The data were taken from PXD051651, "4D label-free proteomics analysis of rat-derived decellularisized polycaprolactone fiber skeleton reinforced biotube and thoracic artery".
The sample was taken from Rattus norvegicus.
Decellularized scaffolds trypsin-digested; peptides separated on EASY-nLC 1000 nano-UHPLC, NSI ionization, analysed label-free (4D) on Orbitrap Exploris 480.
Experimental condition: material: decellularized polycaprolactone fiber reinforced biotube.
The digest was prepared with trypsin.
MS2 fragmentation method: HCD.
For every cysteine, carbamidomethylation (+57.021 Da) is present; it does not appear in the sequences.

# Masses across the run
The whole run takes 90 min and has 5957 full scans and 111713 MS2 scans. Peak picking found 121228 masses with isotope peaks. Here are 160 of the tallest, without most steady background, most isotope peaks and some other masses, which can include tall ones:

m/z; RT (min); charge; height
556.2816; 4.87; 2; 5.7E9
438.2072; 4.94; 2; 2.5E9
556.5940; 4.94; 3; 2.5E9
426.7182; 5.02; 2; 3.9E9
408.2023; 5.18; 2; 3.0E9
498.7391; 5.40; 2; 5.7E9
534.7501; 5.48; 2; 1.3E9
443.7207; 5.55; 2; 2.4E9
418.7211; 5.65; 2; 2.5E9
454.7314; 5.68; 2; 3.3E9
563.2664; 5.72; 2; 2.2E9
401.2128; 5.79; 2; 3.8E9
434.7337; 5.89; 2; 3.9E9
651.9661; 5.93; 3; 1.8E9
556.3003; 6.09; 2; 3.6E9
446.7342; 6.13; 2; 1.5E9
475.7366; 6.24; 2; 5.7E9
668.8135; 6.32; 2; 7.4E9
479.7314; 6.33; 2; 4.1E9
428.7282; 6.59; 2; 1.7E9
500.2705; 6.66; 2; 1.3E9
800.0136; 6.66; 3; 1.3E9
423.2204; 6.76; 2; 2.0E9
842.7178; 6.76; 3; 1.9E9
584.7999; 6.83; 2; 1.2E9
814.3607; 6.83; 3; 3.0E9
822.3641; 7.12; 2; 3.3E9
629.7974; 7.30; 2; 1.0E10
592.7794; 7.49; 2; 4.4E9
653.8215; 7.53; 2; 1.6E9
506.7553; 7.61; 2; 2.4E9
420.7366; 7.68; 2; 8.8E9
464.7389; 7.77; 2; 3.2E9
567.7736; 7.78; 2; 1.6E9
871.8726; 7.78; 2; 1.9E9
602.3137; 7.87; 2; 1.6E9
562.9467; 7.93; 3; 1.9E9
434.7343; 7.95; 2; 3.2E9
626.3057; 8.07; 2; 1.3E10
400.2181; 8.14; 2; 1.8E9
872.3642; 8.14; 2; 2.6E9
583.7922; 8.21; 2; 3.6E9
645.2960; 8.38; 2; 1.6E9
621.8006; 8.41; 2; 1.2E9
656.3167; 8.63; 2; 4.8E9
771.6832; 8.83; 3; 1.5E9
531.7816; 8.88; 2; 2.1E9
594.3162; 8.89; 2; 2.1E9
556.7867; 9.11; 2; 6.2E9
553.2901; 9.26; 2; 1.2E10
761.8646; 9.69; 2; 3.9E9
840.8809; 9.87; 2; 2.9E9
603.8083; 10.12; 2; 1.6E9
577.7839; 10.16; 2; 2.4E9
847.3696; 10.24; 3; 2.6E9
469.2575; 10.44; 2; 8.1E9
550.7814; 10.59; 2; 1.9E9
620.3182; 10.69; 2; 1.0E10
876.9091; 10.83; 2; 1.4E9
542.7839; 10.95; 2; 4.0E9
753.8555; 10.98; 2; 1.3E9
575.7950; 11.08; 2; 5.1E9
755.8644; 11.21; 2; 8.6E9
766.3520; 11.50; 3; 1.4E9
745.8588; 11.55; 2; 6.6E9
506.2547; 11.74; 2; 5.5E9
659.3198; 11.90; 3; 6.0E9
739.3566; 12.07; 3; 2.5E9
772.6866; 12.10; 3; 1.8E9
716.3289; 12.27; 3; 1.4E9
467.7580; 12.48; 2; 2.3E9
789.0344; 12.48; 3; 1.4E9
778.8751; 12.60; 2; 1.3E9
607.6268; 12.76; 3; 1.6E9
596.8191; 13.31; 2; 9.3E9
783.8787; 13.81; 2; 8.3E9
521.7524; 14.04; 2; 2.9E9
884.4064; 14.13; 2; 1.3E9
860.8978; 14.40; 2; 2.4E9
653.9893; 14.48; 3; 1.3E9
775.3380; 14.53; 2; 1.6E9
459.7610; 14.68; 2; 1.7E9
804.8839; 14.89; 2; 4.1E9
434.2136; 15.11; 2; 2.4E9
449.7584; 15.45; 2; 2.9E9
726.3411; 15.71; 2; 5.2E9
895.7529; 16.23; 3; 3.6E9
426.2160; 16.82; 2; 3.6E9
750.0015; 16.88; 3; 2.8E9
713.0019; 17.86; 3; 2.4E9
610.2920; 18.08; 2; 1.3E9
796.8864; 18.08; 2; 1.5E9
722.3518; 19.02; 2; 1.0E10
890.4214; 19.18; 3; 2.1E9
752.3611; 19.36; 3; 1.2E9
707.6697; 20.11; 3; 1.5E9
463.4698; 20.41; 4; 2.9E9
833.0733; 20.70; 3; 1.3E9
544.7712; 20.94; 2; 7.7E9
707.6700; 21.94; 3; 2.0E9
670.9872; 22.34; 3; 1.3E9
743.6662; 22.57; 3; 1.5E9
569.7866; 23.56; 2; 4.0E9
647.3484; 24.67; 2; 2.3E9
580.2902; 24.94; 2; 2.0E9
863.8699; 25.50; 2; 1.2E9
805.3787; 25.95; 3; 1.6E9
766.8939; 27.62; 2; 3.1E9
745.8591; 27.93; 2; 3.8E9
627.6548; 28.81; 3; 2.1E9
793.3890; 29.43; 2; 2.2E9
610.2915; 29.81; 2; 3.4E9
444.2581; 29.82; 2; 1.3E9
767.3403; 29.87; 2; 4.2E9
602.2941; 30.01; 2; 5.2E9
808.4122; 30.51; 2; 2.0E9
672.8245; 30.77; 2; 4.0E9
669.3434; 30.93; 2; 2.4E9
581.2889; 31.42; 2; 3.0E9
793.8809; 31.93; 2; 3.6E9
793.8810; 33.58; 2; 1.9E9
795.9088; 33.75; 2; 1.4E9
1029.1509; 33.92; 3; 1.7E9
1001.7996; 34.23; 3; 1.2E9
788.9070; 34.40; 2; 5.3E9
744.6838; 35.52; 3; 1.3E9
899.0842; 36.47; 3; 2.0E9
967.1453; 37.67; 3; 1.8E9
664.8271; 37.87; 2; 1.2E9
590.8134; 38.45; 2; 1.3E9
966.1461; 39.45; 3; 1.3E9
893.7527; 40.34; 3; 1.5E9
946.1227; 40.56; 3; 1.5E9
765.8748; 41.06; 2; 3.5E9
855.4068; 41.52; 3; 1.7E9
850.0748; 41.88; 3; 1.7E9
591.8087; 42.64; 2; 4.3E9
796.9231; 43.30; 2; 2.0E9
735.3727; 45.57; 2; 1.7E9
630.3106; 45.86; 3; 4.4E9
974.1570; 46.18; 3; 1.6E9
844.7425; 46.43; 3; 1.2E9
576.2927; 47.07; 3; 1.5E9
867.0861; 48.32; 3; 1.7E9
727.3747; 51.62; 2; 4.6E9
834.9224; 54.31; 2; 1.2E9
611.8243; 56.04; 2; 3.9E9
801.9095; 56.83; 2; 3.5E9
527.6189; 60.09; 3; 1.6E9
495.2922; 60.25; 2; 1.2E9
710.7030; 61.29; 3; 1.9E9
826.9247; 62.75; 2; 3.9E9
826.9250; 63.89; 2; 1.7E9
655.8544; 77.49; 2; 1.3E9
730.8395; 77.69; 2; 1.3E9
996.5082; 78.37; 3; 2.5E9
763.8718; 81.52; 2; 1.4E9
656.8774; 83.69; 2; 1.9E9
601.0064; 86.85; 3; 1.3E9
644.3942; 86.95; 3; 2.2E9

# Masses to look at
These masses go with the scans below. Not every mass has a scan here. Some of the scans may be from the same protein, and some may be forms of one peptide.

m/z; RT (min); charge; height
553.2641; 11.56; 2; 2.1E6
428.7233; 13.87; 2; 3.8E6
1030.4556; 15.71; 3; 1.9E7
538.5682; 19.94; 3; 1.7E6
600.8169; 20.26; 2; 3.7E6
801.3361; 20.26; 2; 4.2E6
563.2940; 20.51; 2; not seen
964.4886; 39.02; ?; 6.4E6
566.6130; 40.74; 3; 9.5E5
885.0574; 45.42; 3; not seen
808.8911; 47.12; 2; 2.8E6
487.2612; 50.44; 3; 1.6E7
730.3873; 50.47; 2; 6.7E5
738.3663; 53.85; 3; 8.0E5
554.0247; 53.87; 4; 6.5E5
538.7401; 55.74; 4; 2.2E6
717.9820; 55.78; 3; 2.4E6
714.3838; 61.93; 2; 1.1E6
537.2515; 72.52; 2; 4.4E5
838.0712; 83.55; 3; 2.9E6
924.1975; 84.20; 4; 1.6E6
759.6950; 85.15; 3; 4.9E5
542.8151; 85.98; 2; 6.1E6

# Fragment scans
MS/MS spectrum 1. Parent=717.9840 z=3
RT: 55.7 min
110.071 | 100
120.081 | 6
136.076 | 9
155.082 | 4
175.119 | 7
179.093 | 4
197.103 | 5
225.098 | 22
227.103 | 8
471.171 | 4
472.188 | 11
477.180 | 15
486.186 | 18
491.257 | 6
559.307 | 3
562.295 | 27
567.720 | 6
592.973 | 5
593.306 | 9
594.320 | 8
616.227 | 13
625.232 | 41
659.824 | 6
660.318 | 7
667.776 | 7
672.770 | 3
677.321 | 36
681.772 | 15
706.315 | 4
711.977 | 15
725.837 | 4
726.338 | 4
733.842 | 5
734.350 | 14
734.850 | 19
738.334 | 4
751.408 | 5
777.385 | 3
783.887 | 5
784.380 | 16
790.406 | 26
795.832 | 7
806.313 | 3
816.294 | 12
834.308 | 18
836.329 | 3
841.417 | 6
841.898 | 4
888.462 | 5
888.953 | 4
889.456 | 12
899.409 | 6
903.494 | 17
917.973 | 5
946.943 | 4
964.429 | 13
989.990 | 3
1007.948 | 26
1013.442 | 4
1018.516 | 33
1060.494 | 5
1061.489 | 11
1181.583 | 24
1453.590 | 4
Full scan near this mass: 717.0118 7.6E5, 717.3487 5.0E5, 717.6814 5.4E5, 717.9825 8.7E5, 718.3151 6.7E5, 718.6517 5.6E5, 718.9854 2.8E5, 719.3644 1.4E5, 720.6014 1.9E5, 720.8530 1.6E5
Explained peaks: 110.071 [H immonium]; 120.081 [F immonium]; 136.076 [Y immonium]; 175.119 [y1]; 197.103 [a2]; 225.098 [b2]; 471.171 [b4]; 477.180 [b8-18(2+)]; 486.186 [b8(2+)]; 491.257 [y4]; 562.295 [y5]; 567.720 [b9(2+)]; 616.227 [b10-18(2+)]; 625.232 [b10(2+)]; 659.824 [y11(2+)]; 672.770 [b11-18(2+)]; 677.321 [y6]; 681.772 [b11(2+)]; 711.977 [precursor-18(3+)]; 790.406 [y7]; 795.832 [b13(2+)]; 806.313 [a7]; 816.294 [b7-18]; 834.308 [b7]; 903.494 [y8]; 964.429 [y16(2+)]; 1007.948 [y17(2+)]; 1018.516 [y9]; 1181.583 [y10]
Peptide call: HSMDEFSHYDLLDASTQR [99%]

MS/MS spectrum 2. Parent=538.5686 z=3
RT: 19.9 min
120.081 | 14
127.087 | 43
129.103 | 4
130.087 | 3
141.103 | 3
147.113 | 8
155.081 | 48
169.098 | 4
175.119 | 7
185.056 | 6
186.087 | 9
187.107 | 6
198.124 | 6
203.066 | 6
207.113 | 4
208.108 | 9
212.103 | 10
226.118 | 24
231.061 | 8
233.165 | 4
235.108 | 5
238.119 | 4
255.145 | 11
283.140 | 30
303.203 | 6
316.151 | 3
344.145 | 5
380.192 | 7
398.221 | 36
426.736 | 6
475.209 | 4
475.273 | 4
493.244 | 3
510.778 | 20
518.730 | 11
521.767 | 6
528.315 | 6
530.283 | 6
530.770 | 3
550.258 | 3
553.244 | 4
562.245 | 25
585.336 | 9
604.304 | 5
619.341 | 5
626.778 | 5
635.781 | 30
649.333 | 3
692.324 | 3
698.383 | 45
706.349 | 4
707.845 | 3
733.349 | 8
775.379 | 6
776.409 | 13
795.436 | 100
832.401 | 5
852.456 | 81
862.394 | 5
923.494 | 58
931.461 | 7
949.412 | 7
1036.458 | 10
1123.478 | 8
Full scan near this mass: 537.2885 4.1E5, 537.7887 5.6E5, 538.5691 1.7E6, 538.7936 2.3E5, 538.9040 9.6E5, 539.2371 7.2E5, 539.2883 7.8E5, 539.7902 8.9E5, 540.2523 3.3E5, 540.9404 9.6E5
Explained peaks: 120.081 [F immonium]; 175.119 [y1]; 203.066 [a2]; 231.061 [b2]; 316.151 [a3]; 344.145 [b3]; 475.209 [y8(2+)]; 518.730 [y9(2+)]; 553.244 [y10-18(2+)]; 562.245 [y10(2+)]; 604.304 [y5]; 626.778 [y11-18(2+)]; 635.781 [y11(2+)]; 692.324 [y12(2+)]; 733.349 [y6]; 862.394 [y7]; 949.412 [y8]; 1036.458 [y9]; 1123.478 [y10]
Peptide call: DDIFSSSEEEGKDR [99%]

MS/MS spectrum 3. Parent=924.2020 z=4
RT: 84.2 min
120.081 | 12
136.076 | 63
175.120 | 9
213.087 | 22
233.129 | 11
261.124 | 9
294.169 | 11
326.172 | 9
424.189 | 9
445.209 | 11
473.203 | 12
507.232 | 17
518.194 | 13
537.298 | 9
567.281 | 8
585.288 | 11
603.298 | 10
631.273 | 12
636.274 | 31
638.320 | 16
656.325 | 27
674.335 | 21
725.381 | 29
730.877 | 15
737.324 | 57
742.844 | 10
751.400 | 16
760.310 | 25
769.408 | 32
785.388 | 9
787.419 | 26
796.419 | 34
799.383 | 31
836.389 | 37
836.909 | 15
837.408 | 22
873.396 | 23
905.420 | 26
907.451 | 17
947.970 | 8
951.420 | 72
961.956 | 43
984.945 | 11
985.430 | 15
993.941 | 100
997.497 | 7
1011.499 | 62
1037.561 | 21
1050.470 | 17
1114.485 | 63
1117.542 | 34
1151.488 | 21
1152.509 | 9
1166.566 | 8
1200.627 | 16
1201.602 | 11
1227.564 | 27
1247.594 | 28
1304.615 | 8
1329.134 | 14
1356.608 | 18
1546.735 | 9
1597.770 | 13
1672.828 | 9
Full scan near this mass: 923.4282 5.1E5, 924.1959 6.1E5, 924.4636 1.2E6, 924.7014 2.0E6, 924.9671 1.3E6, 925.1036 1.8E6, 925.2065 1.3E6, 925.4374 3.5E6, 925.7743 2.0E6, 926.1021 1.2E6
Explained peaks: 120.081 [F immonium]; 136.076 [Y immonium]; 294.169 [b2]; 326.172 [int(LPD)]; 424.189 [int(PYY)]; 473.203 [int(PDPY)]; 537.298 [y4]; 725.381 [y6]; 730.877 [y12(2+)]; 742.844 [b13(2+)]; 796.419 [y7]; 799.383 [b14(2+)]; 836.909 [y14(2+)]; 837.408 [y14(2+) 13C]; 905.420 [b16(2+)]; 907.451 [y8-17]; 961.956 [b17(2+)]; 1011.499 [b18(2+)]; 1037.561 [y9]; 1117.542 [b20(2+)]; 1200.627 [y10]; 1247.594 [b22(2+)]; 1329.134 [b23(2+)]; 1597.770 [b14]; 1672.828 [y14]
Peptide call: HRPGYGTGYFQYGLPDLVPDPYYIQASTYVQK [90%]
Likely co-fragmented peptide: GTETTLALPM[Oxidation]ASDLELYDVTENSMR [z=3] - 175.120 [y1]; 507.232 [y4]; 603.298 [b6]; 636.274 [y5]; 674.335 [b7]; 737.324 [y6]; 787.419 [b8]; 836.389 [y7]; 951.420 [y8]; 1114.485 [y9]; 1227.564 [y10]; 1304.615 [b13]; 1356.608 [y11]; 1546.735 [b15]

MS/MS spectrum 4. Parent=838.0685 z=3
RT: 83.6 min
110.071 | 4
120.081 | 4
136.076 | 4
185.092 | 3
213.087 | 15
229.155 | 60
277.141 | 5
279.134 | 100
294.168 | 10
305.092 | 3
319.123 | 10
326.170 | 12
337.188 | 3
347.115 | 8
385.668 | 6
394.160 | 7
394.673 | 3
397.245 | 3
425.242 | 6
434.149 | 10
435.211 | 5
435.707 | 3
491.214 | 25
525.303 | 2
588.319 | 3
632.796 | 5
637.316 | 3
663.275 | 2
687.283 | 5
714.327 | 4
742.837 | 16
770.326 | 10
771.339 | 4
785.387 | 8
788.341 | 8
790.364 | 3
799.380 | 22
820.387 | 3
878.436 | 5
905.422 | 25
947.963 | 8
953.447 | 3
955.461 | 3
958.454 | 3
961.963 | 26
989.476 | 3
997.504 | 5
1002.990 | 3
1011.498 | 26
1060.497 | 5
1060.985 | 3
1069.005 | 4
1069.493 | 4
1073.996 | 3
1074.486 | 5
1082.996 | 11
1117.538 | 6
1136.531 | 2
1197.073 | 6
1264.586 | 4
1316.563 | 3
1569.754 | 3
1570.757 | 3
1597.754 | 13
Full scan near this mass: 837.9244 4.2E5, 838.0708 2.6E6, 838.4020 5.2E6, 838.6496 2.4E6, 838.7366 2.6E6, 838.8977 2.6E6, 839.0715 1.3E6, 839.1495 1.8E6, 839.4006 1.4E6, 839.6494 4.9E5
Against scan 3, the neutral mass is about 1181.60 Da lighter. The peaks in common include scan 3's b2, b13(2+), b14, b14(2+), b16(2+), b17(2+), b18(2+) and b20(2+).
Explained peaks: 110.071 [H immonium]; 120.081 [F immonium]; 136.076 [Y immonium]; 185.092 [int(PD-28)]; 213.087 [int(PD)]; 277.141 [b2-17]; 279.134 [y2]; 294.168 [b2]; 326.170 [int(LPD)]; 394.160 [y3]; 425.242 [int(PDLV)]; 491.214 [y4]; 632.796 [b11(2+)]; 637.316 [int(PDLVPD)]; 714.327 [b12(2+)]; 742.837 [b13(2+)]; 799.380 [b14(2+)]; 905.422 [b16(2+)]; 953.447 [b17-17(2+)]; 961.963 [b17(2+)]; 1002.990 [b18-17(2+)]; 1011.498 [b18(2+)]; 1117.538 [b20(2+)]; 1136.531 [b10]; 1264.586 [b11]; 1569.754 [a14]; 1570.757 [a14 13C]; 1597.754 [b14]
Peptide call: HRPGYGTGYFQYGLPDLVPDPY [99%]

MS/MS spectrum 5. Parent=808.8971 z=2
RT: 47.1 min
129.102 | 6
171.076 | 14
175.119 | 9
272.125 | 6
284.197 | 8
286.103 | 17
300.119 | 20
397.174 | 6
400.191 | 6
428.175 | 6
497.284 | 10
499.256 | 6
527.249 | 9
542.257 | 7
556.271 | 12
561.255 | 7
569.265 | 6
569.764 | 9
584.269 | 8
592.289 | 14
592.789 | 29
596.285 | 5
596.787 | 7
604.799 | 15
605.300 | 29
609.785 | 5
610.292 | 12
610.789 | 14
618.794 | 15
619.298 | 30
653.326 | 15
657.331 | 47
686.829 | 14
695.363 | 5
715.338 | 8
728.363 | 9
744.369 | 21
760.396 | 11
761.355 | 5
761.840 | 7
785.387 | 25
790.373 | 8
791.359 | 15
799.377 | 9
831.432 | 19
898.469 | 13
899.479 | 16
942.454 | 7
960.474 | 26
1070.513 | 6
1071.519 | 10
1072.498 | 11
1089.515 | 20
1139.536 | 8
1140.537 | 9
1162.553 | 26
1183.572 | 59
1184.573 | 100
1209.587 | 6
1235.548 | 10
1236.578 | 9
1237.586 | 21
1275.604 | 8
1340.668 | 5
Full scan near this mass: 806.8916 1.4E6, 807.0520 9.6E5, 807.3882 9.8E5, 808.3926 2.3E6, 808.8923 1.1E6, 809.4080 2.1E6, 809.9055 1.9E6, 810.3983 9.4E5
Explained peaks: 175.119 [y1]; 686.829 [y12(2+)]; 715.338 [y13(2+)]; 760.396 [y7]; 799.377 [precursor-18(2+)]; 831.432 [y8]; 960.474 [y9]; 1072.498 [y10-17]; 1089.515 [y10]; 1275.604 [y11]
Peptide call: VSGPWEEANSEALAR with an M+1 precursor [90%]

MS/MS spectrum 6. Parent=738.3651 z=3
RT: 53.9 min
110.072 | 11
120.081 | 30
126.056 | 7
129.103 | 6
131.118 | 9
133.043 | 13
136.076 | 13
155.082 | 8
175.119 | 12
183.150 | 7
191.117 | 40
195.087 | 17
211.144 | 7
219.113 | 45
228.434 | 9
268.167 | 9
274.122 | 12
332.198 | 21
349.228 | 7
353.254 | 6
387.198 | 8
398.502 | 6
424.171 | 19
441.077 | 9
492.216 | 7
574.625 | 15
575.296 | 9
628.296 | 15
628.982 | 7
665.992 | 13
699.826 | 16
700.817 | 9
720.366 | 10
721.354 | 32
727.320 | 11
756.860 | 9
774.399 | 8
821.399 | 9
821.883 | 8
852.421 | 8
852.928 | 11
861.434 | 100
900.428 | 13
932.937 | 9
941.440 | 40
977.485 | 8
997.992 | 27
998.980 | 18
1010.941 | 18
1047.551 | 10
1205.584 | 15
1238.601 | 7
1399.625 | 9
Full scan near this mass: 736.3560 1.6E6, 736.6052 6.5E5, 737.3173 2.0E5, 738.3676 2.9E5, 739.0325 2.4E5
Explained peaks: 110.072 [H immonium]; 120.081 [F immonium]; 133.043 [C(cam) immonium]; 175.119 [y1]; 183.150 [int(PL-28)]; 191.117 [a2]; 211.144 [int(PL)]; 219.113 [b2]; 274.122 [int(LC)]; 332.198 [b3]; 387.198 [y3]; 699.826 [y12(2+)]; 774.399 [y6]; 852.421 [y15-18(2+)]; 852.928 [y15-17(2+)]; 861.434 [y15(2+)]; 932.937 [y16-17(2+)]; 941.440 [y16(2+)]; 997.992 [y17(2+)]; 1238.601 [y11]
Peptide call: AFLCPLICHNGGVCVKPDR [90%]

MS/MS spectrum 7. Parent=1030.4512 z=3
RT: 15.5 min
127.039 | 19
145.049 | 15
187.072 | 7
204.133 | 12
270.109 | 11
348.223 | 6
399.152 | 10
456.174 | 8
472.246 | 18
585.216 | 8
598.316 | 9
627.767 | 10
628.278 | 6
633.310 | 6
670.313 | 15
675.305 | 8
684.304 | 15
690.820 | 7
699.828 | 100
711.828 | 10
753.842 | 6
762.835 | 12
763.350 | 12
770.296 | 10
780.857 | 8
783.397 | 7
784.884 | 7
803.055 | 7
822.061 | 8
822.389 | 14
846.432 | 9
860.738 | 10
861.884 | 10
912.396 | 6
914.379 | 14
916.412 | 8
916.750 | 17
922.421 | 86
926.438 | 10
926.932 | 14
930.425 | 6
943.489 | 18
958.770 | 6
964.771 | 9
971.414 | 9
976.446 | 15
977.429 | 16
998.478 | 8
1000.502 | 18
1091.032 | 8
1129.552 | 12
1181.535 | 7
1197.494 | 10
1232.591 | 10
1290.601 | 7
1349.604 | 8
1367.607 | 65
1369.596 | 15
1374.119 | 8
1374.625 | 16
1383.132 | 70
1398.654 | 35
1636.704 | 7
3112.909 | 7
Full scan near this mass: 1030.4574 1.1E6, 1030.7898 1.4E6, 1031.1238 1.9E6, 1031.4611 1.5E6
Explained peaks: none made
Peptide call: no peptide assigned

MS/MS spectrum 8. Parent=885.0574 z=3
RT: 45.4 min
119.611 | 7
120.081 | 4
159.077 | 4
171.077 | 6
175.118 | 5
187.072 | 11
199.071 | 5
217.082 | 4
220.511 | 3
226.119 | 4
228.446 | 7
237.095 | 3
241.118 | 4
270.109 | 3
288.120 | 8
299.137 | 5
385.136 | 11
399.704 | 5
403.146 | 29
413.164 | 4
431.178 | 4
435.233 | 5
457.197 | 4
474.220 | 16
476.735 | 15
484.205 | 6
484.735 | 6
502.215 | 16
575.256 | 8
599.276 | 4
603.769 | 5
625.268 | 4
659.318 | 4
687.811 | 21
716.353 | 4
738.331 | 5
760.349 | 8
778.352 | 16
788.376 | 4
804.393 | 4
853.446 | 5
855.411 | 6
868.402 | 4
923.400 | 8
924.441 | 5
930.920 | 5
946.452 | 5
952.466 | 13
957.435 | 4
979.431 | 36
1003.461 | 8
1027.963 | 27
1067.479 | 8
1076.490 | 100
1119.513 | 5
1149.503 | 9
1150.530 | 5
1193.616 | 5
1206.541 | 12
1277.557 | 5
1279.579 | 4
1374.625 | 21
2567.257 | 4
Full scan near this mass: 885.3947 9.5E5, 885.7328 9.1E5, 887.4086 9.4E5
Explained peaks: 159.077 [a2]; 175.118 [y1]; 187.072 [b2]; 199.071 [int(TD-18)]; 217.082 [int(TD)]; 226.119 [int(PAG)]; 270.109 [b3-18]; 288.120 [b3]; 385.136 [b4-18]; 403.146 [b4]; 435.233 [y3]; 457.197 [int(PETE)]; 474.220 [a5]; 484.205 [b5-18]; 502.215 [b5]; 575.256 [y9(2+)]; 599.276 [b6]; 603.769 [y10(2+)]; 687.811 [y12(2+)]; 738.331 [y13(2+)]; 923.400 [y7]; 930.920 [y16(2+)]; 979.431 [y17(2+)]; 1027.963 [y18(2+)]; 1067.479 [y19-18(2+)]; 1076.490 [y19(2+)]; 1149.503 [y9]; 1206.541 [y10]; 1277.557 [y11]; 1279.579 [b12]; 1374.625 [y12]
Peptide call: DATDVPPPPCQTPAGPETEEEPYR [90%]

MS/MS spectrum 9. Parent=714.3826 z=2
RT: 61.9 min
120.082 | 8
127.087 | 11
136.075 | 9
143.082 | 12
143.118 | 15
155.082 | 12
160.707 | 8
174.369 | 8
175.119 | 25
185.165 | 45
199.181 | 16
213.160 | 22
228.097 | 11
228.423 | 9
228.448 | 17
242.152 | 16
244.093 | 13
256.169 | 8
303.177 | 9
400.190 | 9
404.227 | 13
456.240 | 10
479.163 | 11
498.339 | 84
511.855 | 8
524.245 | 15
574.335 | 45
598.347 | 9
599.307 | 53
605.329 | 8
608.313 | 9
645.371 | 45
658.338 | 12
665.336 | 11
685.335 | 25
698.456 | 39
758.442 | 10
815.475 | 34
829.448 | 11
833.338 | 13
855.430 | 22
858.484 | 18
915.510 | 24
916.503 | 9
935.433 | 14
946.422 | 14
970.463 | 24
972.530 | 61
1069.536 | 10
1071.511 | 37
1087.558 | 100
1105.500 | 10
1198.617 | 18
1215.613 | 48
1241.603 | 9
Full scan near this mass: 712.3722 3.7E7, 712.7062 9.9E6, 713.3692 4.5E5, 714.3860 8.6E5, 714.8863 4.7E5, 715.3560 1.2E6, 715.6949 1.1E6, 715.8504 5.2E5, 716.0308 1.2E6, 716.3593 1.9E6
Explained peaks: 175.119 [y1]; 185.165 [a2]; 213.160 [b2]; 242.152 [int(LQ)]; 244.093 [int(QD)]; 456.240 [b4]; 498.339 [y4]; 599.307 [y11-18(2+)]; 608.313 [y11(2+)]; 698.456 [y6]; 858.484 [y7]; 915.510 [y8]; 972.530 [y9]; 1069.536 [y10-18]; 1087.558 [y10]; 1215.613 [y11]
Peptide call: VLQDGGCSLPILR [90%]

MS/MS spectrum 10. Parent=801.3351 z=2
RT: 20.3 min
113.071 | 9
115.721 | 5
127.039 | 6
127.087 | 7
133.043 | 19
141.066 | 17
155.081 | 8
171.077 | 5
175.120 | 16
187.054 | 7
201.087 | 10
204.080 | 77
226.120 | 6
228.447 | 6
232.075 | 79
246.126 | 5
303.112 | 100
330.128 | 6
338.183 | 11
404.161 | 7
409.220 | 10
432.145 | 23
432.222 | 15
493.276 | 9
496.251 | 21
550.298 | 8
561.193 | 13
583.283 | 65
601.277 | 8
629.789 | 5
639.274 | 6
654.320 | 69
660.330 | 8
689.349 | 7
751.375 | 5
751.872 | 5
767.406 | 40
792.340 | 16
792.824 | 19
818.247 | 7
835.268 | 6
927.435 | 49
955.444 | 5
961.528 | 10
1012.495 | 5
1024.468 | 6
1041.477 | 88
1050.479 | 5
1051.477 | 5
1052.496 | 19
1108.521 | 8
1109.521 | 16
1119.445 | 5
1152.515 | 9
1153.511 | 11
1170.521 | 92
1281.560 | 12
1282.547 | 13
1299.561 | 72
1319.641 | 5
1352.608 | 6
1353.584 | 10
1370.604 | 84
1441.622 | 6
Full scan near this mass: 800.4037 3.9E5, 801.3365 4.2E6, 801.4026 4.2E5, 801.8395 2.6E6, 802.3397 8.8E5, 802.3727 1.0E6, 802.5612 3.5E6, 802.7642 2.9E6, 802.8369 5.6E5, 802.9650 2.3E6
Explained peaks: 133.043 [a1]; 175.120 [y1]; 201.087 [int(AE)]; 204.080 [a2]; 232.075 [b2]; 303.112 [b3]; 330.128 [int(AEE)]; 338.183 [y2]; 409.220 [y3]; 496.251 [y4]; 561.193 [b5]; 583.283 [y5]; 654.320 [y6]; 767.406 [y7]; 792.340 [precursor-18(2+)]; 792.824 [precursor-17(2+)]; 818.247 [b7-17]; 835.268 [b7]; 927.435 [y8]; 1041.477 [y9]; 1152.515 [y10-18]; 1153.511 [y10-18 13C]; 1170.521 [y10]; 1281.560 [y11-18]; 1282.547 [y11-17]; 1299.561 [y11]; 1353.584 [y12-17]; 1370.604 [y12]
Peptide call: CAAEENCLASSAYR [99%]

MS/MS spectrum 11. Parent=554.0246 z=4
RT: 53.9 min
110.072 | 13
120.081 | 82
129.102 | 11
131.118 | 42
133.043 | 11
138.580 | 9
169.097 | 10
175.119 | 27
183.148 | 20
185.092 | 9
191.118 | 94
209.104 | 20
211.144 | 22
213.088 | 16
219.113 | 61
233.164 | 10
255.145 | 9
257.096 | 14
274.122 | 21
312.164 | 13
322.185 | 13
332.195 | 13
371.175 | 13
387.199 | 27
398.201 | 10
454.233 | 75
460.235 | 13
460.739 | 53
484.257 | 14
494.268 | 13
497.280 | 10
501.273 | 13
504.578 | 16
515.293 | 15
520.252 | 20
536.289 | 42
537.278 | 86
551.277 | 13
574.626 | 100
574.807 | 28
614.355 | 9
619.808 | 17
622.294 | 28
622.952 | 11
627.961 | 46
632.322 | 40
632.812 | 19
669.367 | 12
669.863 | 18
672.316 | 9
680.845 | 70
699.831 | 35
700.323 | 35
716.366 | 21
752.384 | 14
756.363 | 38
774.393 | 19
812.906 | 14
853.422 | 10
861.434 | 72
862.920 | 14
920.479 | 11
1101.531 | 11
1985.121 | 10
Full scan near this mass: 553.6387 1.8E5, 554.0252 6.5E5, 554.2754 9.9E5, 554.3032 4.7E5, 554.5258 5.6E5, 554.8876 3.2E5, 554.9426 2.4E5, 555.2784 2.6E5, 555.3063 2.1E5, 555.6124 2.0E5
The same neutral mass as scan 6, at another charge and at about the same time. Shared peaks include that scan's b2, b3, y1, y3, y6 and y15(2+).
Explained peaks: 110.072 [H immonium]; 120.081 [F immonium]; 133.043 [C(cam) immonium]; 175.119 [y1]; 183.148 [int(PL-28)]; 185.092 [int(PD-28)]; 191.118 [a2]; 211.144 [int(PL)]; 213.088 [int(PD)]; 219.113 [b2]; 274.122 [int(LC)]; 332.195 [b3]; 371.175 [int(LCP)]; 387.199 [y3]; 484.257 [int(LCPL)]; 497.280 [y4-18]; 504.578 [y13(3+)]; 515.293 [y4]; 551.277 [y10(2+)]; 574.626 [y15(3+)]; 619.808 [y11(2+)]; 627.961 [y16(3+)]; 756.363 [y13(2+)]; 774.393 [y6]; 812.906 [y14(2+)]; 861.434 [y15(2+)]
Peptide call: AFLCPLICHNGGVCVKPDR [99%]

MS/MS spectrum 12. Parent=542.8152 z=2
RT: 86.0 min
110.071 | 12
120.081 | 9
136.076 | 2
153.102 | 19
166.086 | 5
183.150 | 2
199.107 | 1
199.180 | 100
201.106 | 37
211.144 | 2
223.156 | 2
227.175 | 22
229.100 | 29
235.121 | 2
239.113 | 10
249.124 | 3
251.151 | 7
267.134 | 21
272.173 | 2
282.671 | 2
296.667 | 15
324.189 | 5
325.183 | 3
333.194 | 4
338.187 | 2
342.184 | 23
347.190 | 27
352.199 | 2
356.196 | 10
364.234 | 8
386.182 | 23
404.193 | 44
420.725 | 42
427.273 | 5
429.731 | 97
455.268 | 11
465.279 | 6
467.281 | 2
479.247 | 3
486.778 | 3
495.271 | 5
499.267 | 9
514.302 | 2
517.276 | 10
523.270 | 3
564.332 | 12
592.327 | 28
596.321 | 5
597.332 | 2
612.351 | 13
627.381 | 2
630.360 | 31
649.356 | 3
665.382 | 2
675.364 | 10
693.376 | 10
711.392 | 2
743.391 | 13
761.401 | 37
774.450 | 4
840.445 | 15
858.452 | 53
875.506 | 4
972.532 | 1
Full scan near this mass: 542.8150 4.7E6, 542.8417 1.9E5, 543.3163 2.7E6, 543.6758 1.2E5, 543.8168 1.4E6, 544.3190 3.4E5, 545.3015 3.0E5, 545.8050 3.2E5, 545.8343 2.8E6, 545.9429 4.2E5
Explained peaks: 110.071 [H immonium]; 120.081 [F immonium]; 166.086 [y1]; 183.150 [int(LP-28)]; 199.180 [a2]; 201.106 [int(PM-28)]; 211.144 [int(LP)]; 223.156 [int(IH-28)]; 227.175 [b2]; 229.100 [int(PM)]; 239.113 [int(HT)]; 249.124 [y2-18]; 251.151 [int(IH)]; 267.134 [y2]; 342.184 [int(LPM)]; 352.199 [int(IHT)]; 364.234 [int(LIH)]; 386.182 [y3-18]; 404.193 [y3]; 420.725 [y7-18(2+)]; 427.273 [a4]; 429.731 [y7(2+)]; 455.268 [b4]; 465.279 [int(LIHT)]; 495.271 [int(MLIH)]; 499.267 [y4-18]; 517.276 [y4]; 592.327 [int(PMLIH)]; 612.351 [y5-18]; 630.360 [y5]; 693.376 [int(PMLIHT)]; 743.391 [y6-18]; 761.401 [y6]; 840.445 [y7-18]; 858.452 [y7]
Peptide call: LLPMLIHTF [99%]

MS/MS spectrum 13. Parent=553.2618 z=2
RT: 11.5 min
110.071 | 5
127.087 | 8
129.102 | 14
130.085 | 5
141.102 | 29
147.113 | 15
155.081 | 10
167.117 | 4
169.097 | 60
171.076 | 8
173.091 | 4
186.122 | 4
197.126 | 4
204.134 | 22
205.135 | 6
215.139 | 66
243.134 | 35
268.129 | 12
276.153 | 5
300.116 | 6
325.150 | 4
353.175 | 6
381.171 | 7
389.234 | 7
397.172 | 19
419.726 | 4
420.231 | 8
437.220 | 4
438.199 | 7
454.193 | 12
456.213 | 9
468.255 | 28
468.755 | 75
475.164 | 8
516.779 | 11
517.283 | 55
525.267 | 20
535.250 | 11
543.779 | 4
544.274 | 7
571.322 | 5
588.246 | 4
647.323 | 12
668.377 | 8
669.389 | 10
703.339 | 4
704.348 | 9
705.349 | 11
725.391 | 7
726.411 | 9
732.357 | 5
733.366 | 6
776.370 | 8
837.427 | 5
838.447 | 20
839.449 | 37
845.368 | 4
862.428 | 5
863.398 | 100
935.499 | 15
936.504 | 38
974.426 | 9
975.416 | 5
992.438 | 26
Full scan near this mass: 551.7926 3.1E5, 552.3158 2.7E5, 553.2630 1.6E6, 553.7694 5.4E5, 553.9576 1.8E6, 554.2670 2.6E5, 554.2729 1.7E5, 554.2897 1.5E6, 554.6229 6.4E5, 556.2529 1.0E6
Explained peaks: 129.102 [y1-18]; 130.085 [y1-17]; 147.113 [y1]; 215.139 [a2]; 243.134 [b2]; 276.153 [y2]; 389.234 [y3]; 475.164 [int(ESEE)]; 588.246 [b5]; 647.323 [y5]; 776.370 [y6]; 863.398 [y7]; 974.426 [y8-18]; 975.416 [y8-17]; 992.438 [y8]
Peptide call: LESEEELEK [90%]

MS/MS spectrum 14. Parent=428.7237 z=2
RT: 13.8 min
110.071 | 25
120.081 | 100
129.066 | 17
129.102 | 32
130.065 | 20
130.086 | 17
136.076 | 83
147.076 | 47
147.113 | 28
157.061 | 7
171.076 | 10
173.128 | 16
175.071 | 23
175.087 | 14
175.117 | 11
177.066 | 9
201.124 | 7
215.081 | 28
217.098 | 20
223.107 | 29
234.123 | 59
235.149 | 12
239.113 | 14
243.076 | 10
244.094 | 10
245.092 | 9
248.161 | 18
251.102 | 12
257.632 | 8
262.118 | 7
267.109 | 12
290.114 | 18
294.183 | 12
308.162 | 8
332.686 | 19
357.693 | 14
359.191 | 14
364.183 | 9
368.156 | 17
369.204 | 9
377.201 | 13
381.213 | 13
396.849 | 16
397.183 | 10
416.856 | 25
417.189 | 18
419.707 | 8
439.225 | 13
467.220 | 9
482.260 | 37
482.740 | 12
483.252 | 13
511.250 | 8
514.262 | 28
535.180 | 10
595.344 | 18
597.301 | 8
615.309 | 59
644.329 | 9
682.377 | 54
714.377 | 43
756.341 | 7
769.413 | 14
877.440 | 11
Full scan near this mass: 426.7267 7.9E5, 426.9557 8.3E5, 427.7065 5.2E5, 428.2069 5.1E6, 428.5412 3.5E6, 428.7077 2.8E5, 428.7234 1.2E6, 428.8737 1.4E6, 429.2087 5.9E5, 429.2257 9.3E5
Explained peaks: 120.081 [F immonium]; 129.102 [y1-18]; 130.086 [y1-17]; 147.076 [a2]; 147.113 [y1]; 157.061 [b2-18]; 175.071 [b2]; 244.094 [b3-18]; 294.183 [y2]; 332.686 [y6-18(2+)]; 364.183 [y3-17]; 381.213 [y3]; 482.260 [y4]; 595.344 [y5]; 682.377 [y6]; 769.413 [y7]
Peptide call: SSSITSFK [99%]
Likely co-fragmented peptide: NFGSYVTHETK [z=3] - 248.161 [y2]; 262.118 [b2]; 377.201 [y3]; 514.262 [y4]; 615.309 [y5]; 714.377 [y6]; 877.440 [y7]

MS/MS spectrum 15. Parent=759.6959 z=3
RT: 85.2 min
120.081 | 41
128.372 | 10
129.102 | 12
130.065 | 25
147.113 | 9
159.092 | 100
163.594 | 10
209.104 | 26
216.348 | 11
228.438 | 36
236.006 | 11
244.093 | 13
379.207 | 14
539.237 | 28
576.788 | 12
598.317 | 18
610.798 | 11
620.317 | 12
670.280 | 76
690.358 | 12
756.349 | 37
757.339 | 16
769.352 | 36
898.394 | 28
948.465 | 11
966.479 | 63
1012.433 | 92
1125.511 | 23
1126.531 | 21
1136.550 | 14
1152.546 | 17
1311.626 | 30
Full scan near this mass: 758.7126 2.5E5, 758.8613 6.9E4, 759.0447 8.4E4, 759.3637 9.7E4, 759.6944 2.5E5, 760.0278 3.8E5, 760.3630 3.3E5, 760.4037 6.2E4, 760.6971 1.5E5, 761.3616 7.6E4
Explained peaks: 120.081 [F immonium]; 159.092 [W immonium]; 209.104 [b2]; 244.093 [int(NE)]; 379.207 [y3]; 539.237 [y4]; 576.788 [b11(2+)]; 670.280 [y5]; 690.358 [b13(2+)]; 756.349 [b8]; 769.352 [y6]; 898.394 [y7]; 948.465 [b10-18]; 966.479 [b10]; 1012.433 [y8]; 1125.511 [y9]; 1152.546 [b11]
Peptide call: AHFGQGTGPIWLNEVMCFGR [99%]

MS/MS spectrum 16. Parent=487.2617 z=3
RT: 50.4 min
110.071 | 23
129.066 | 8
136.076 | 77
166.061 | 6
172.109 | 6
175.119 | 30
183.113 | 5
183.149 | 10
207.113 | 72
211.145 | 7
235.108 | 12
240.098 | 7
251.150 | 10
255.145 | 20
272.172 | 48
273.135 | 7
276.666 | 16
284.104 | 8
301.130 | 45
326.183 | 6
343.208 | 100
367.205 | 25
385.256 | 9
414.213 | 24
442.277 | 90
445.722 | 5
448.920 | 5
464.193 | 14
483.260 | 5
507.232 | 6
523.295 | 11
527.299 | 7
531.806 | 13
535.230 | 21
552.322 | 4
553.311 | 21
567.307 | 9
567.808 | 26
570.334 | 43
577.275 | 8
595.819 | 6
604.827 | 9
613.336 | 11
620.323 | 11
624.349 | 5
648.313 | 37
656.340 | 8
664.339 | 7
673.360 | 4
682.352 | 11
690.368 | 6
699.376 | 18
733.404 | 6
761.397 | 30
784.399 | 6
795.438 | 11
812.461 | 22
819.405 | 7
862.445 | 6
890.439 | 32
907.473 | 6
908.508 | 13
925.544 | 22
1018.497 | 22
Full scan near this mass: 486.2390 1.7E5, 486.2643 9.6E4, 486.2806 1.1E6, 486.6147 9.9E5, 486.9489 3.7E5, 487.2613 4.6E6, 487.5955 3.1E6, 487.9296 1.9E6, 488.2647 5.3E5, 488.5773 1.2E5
Explained peaks: 110.071 [H immonium]; 136.076 [Y immonium]; 172.109 [y3(2+)]; 175.119 [y1]; 207.113 [a2]; 235.108 [b2]; 251.150 [int(HL)]; 255.145 [y2-17]; 272.172 [y2]; 273.135 [int(YH-28)]; 301.130 [int(YH)]; 326.183 [y3-17]; 343.208 [y3]; 414.213 [int(YHL)]; 442.277 [y4]; 445.722 [b7(2+)]; 464.193 [int(YYH)]; 507.232 [a4]; 523.295 [y9-17(2+)]; 527.299 [int(YHLL)]; 531.806 [y9(2+)]; 535.230 [b4]; 553.311 [y5-17]; 570.334 [y5]; 577.275 [int(YYHL)]; 604.827 [y10-17(2+)]; 613.336 [y10(2+)]; 648.313 [b5]; 682.352 [y6-17]; 699.376 [y6]; 733.404 [a6]; 761.397 [b6]; 795.438 [y7-17]; 812.461 [y7]; 862.445 [a7]; 890.439 [b7]; 925.544 [y8]; 1018.497 [b8]
Peptide call: AYYHLLEQVAPR [99%]

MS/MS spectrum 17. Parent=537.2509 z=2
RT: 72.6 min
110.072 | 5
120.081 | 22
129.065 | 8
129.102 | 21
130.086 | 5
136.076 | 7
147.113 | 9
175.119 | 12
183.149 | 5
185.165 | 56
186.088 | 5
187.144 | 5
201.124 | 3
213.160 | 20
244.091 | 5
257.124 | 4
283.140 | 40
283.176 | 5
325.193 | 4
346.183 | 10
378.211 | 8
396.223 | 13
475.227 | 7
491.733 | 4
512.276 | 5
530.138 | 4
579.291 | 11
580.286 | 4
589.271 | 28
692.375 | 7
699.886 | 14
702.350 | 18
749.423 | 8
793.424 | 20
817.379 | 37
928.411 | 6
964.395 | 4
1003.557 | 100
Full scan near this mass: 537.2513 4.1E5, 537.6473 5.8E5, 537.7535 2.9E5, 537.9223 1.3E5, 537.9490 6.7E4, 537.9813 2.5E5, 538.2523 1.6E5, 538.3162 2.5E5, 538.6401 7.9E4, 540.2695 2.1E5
Explained peaks: 129.065 [b2]; 175.119 [y1]; 257.124 [b3]; 346.183 [y3]; 475.227 [y4]; 589.271 [y5]; 702.350 [y6]; 817.379 [y7]; 928.411 [y8-17]
Peptide call: AGQDLNEGNR [99%]

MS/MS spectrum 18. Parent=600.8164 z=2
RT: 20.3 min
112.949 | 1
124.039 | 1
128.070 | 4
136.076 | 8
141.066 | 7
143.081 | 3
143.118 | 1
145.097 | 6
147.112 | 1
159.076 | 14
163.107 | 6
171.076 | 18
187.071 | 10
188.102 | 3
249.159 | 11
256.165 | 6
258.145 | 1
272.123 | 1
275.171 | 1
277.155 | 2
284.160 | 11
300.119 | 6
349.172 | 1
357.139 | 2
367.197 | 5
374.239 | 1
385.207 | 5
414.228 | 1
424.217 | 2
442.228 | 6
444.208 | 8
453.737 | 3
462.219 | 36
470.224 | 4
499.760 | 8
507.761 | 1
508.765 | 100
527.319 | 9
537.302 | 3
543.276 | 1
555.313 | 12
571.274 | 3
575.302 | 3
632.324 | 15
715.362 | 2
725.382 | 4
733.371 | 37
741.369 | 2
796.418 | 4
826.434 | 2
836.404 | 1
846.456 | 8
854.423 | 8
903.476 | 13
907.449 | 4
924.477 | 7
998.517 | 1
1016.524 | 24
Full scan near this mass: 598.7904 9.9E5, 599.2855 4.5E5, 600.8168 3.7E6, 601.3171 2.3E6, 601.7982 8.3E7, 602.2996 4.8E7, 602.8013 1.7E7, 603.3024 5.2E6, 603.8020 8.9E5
Against scan 3, the neutral mass is about 2493.16 Da lighter. The peaks in common include scan 3's y4, y6 and y7.
Explained peaks: 136.076 [Y immonium]; 147.112 [y1]; 249.159 [a2]; 258.145 [y2-17]; 275.171 [y2]; 277.155 [b2]; 374.239 [y3]; 453.737 [y8-18(2+)]; 537.302 [y4]; 725.382 [y6]; 796.418 [y7]; 907.449 [y8-17]; 924.477 [y8]
Peptide call: YIQASTYVQK [90%]

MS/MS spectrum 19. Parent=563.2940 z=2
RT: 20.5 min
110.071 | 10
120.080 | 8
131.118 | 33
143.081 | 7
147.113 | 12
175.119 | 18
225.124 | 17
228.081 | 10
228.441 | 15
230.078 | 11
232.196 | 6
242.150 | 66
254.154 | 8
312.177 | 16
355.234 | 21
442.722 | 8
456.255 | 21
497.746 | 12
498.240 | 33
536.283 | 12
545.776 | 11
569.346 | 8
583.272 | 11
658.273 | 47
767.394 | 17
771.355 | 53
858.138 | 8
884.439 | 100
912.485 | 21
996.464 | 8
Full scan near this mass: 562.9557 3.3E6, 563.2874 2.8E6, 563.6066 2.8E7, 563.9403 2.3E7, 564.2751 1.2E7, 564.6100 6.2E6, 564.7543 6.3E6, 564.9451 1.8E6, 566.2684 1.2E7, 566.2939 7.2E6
Explained peaks: 110.071 [H immonium]; 175.119 [y1]; 225.124 [b2-17]; 242.150 [b2]; 312.177 [y2]; 355.234 [b3]; 442.722 [y7(2+)]; 497.746 [y8-18(2+)]; 498.240 [y4]; 658.273 [y5]; 771.355 [y6]; 884.439 [y7]
Peptide call: LQLLCGEHR [99%]

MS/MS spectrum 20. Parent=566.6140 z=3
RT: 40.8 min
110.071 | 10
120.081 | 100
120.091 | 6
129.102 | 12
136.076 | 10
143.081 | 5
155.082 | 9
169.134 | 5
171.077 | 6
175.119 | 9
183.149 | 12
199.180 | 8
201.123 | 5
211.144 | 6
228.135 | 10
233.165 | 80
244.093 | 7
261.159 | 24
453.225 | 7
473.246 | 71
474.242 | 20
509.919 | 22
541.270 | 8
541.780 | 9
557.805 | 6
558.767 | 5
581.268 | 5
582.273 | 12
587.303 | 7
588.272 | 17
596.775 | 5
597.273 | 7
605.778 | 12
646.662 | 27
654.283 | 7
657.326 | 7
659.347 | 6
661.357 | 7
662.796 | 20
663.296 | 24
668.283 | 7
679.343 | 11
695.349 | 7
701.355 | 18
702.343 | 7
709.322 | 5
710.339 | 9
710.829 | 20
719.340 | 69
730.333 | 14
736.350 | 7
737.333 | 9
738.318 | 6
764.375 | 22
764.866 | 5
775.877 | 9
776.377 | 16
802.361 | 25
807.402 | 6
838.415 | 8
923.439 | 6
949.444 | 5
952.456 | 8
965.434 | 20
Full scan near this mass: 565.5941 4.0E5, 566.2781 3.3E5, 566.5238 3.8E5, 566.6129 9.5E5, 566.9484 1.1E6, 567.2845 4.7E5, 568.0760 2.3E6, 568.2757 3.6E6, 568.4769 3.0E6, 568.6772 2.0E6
Explained peaks: 110.071 [H immonium]; 120.081 [F immonium]; 175.119 [y1]; 228.135 [int(LN)]; 233.165 [a2]; 244.093 [int(NE)]; 261.159 [b2]; 473.246 [y4]; 588.272 [y5]; 596.775 [y10-18(2+)]; 597.273 [y10-18(2+) 13C]; 605.778 [y10(2+)]; 654.283 [y11-17(2+)]; 662.796 [y11(2+)]; 663.296 [y11(2+) 13C]; 701.355 [y6]; 710.829 [y12-17(2+)]; 719.340 [y12(2+)]; 775.877 [y13(2+)]; 776.377 [y13(2+) 13C]; 838.415 [y7]; 952.456 [y8]
Peptide call: FILNEENHLDPNSR [99%]

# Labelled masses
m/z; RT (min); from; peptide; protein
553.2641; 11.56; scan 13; LESEEELEK; Mtx1
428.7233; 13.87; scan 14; SSSITSFK; Lcp1
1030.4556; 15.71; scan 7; unknown; -
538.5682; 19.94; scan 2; DDIFSSSEEEGKDR; Emd
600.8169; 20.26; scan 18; YIQASTYVQK; Lox
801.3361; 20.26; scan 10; CAAEENCLASSAYR; Lox
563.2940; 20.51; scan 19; LQLLCGEHR; Mtx1
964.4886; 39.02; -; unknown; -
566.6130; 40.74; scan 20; FILNEENHLDPNSR; Adamts2
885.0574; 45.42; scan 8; DATDVPPPPCQTPAGPETEEEPYR; Mtx1
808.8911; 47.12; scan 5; VSGPWEEANSEALAR with an M+1 precursor; Ltbp4
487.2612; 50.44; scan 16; AYYHLLEQVAPR; Lcp1
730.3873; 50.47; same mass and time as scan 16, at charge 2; AYYHLLEQVAPR; Lcp1
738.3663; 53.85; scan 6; AFLCPLICHNGGVCVKPDR; Ltbp4
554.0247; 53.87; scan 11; AFLCPLICHNGGVCVKPDR; Ltbp4
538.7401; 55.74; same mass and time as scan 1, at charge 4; HSMDEFSHYDLLDASTQR; Lox
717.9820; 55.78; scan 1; HSMDEFSHYDLLDASTQR; Lox
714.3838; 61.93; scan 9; VLQDGGCSLPILR; Ltbp4
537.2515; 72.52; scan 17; AGQDLNEGNR; Lcp1
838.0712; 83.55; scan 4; HRPGYGTGYFQYGLPDLVPDPY; Lox
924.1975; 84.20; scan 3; HRPGYGTGYFQYGLPDLVPDPYYIQASTYVQK; Lox
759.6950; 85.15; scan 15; AHFGQGTGPIWLNEVMCFGR; Msr1
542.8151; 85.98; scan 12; LLPMLIHTF; Mtx1

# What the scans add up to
- Scans 1, 3, 4, 10 and 18: 5 peptides of Protein-lysine 6-oxidase (Lox, P16636). These scans cover residues 193-224, 232-245 and 290-307 of its 411 residues.
- Scans 5, 6, 9 and 11: 3 peptides of Latent-transforming growth factor beta-binding protein 4 (Ltbp4, A0A0G2K588). These scans cover residues 83-101, 173-187 and 345-357 of its 1524 residues.
- Scans 8, 12, 13 and 19: 4 peptides of Metaxin-1 (Mtx1, A0A0G2JU49). These scans cover residues 258-266, 305-322 and 399-422 of its 472 residues.
- Scans 14, 16 and 17: 3 peptides of Lymphocyte cytosolic protein 1 (Lcp1, A0A8I6G984). These scans cover residues 390-401, 571-580 and 627-634 of its 719 residues.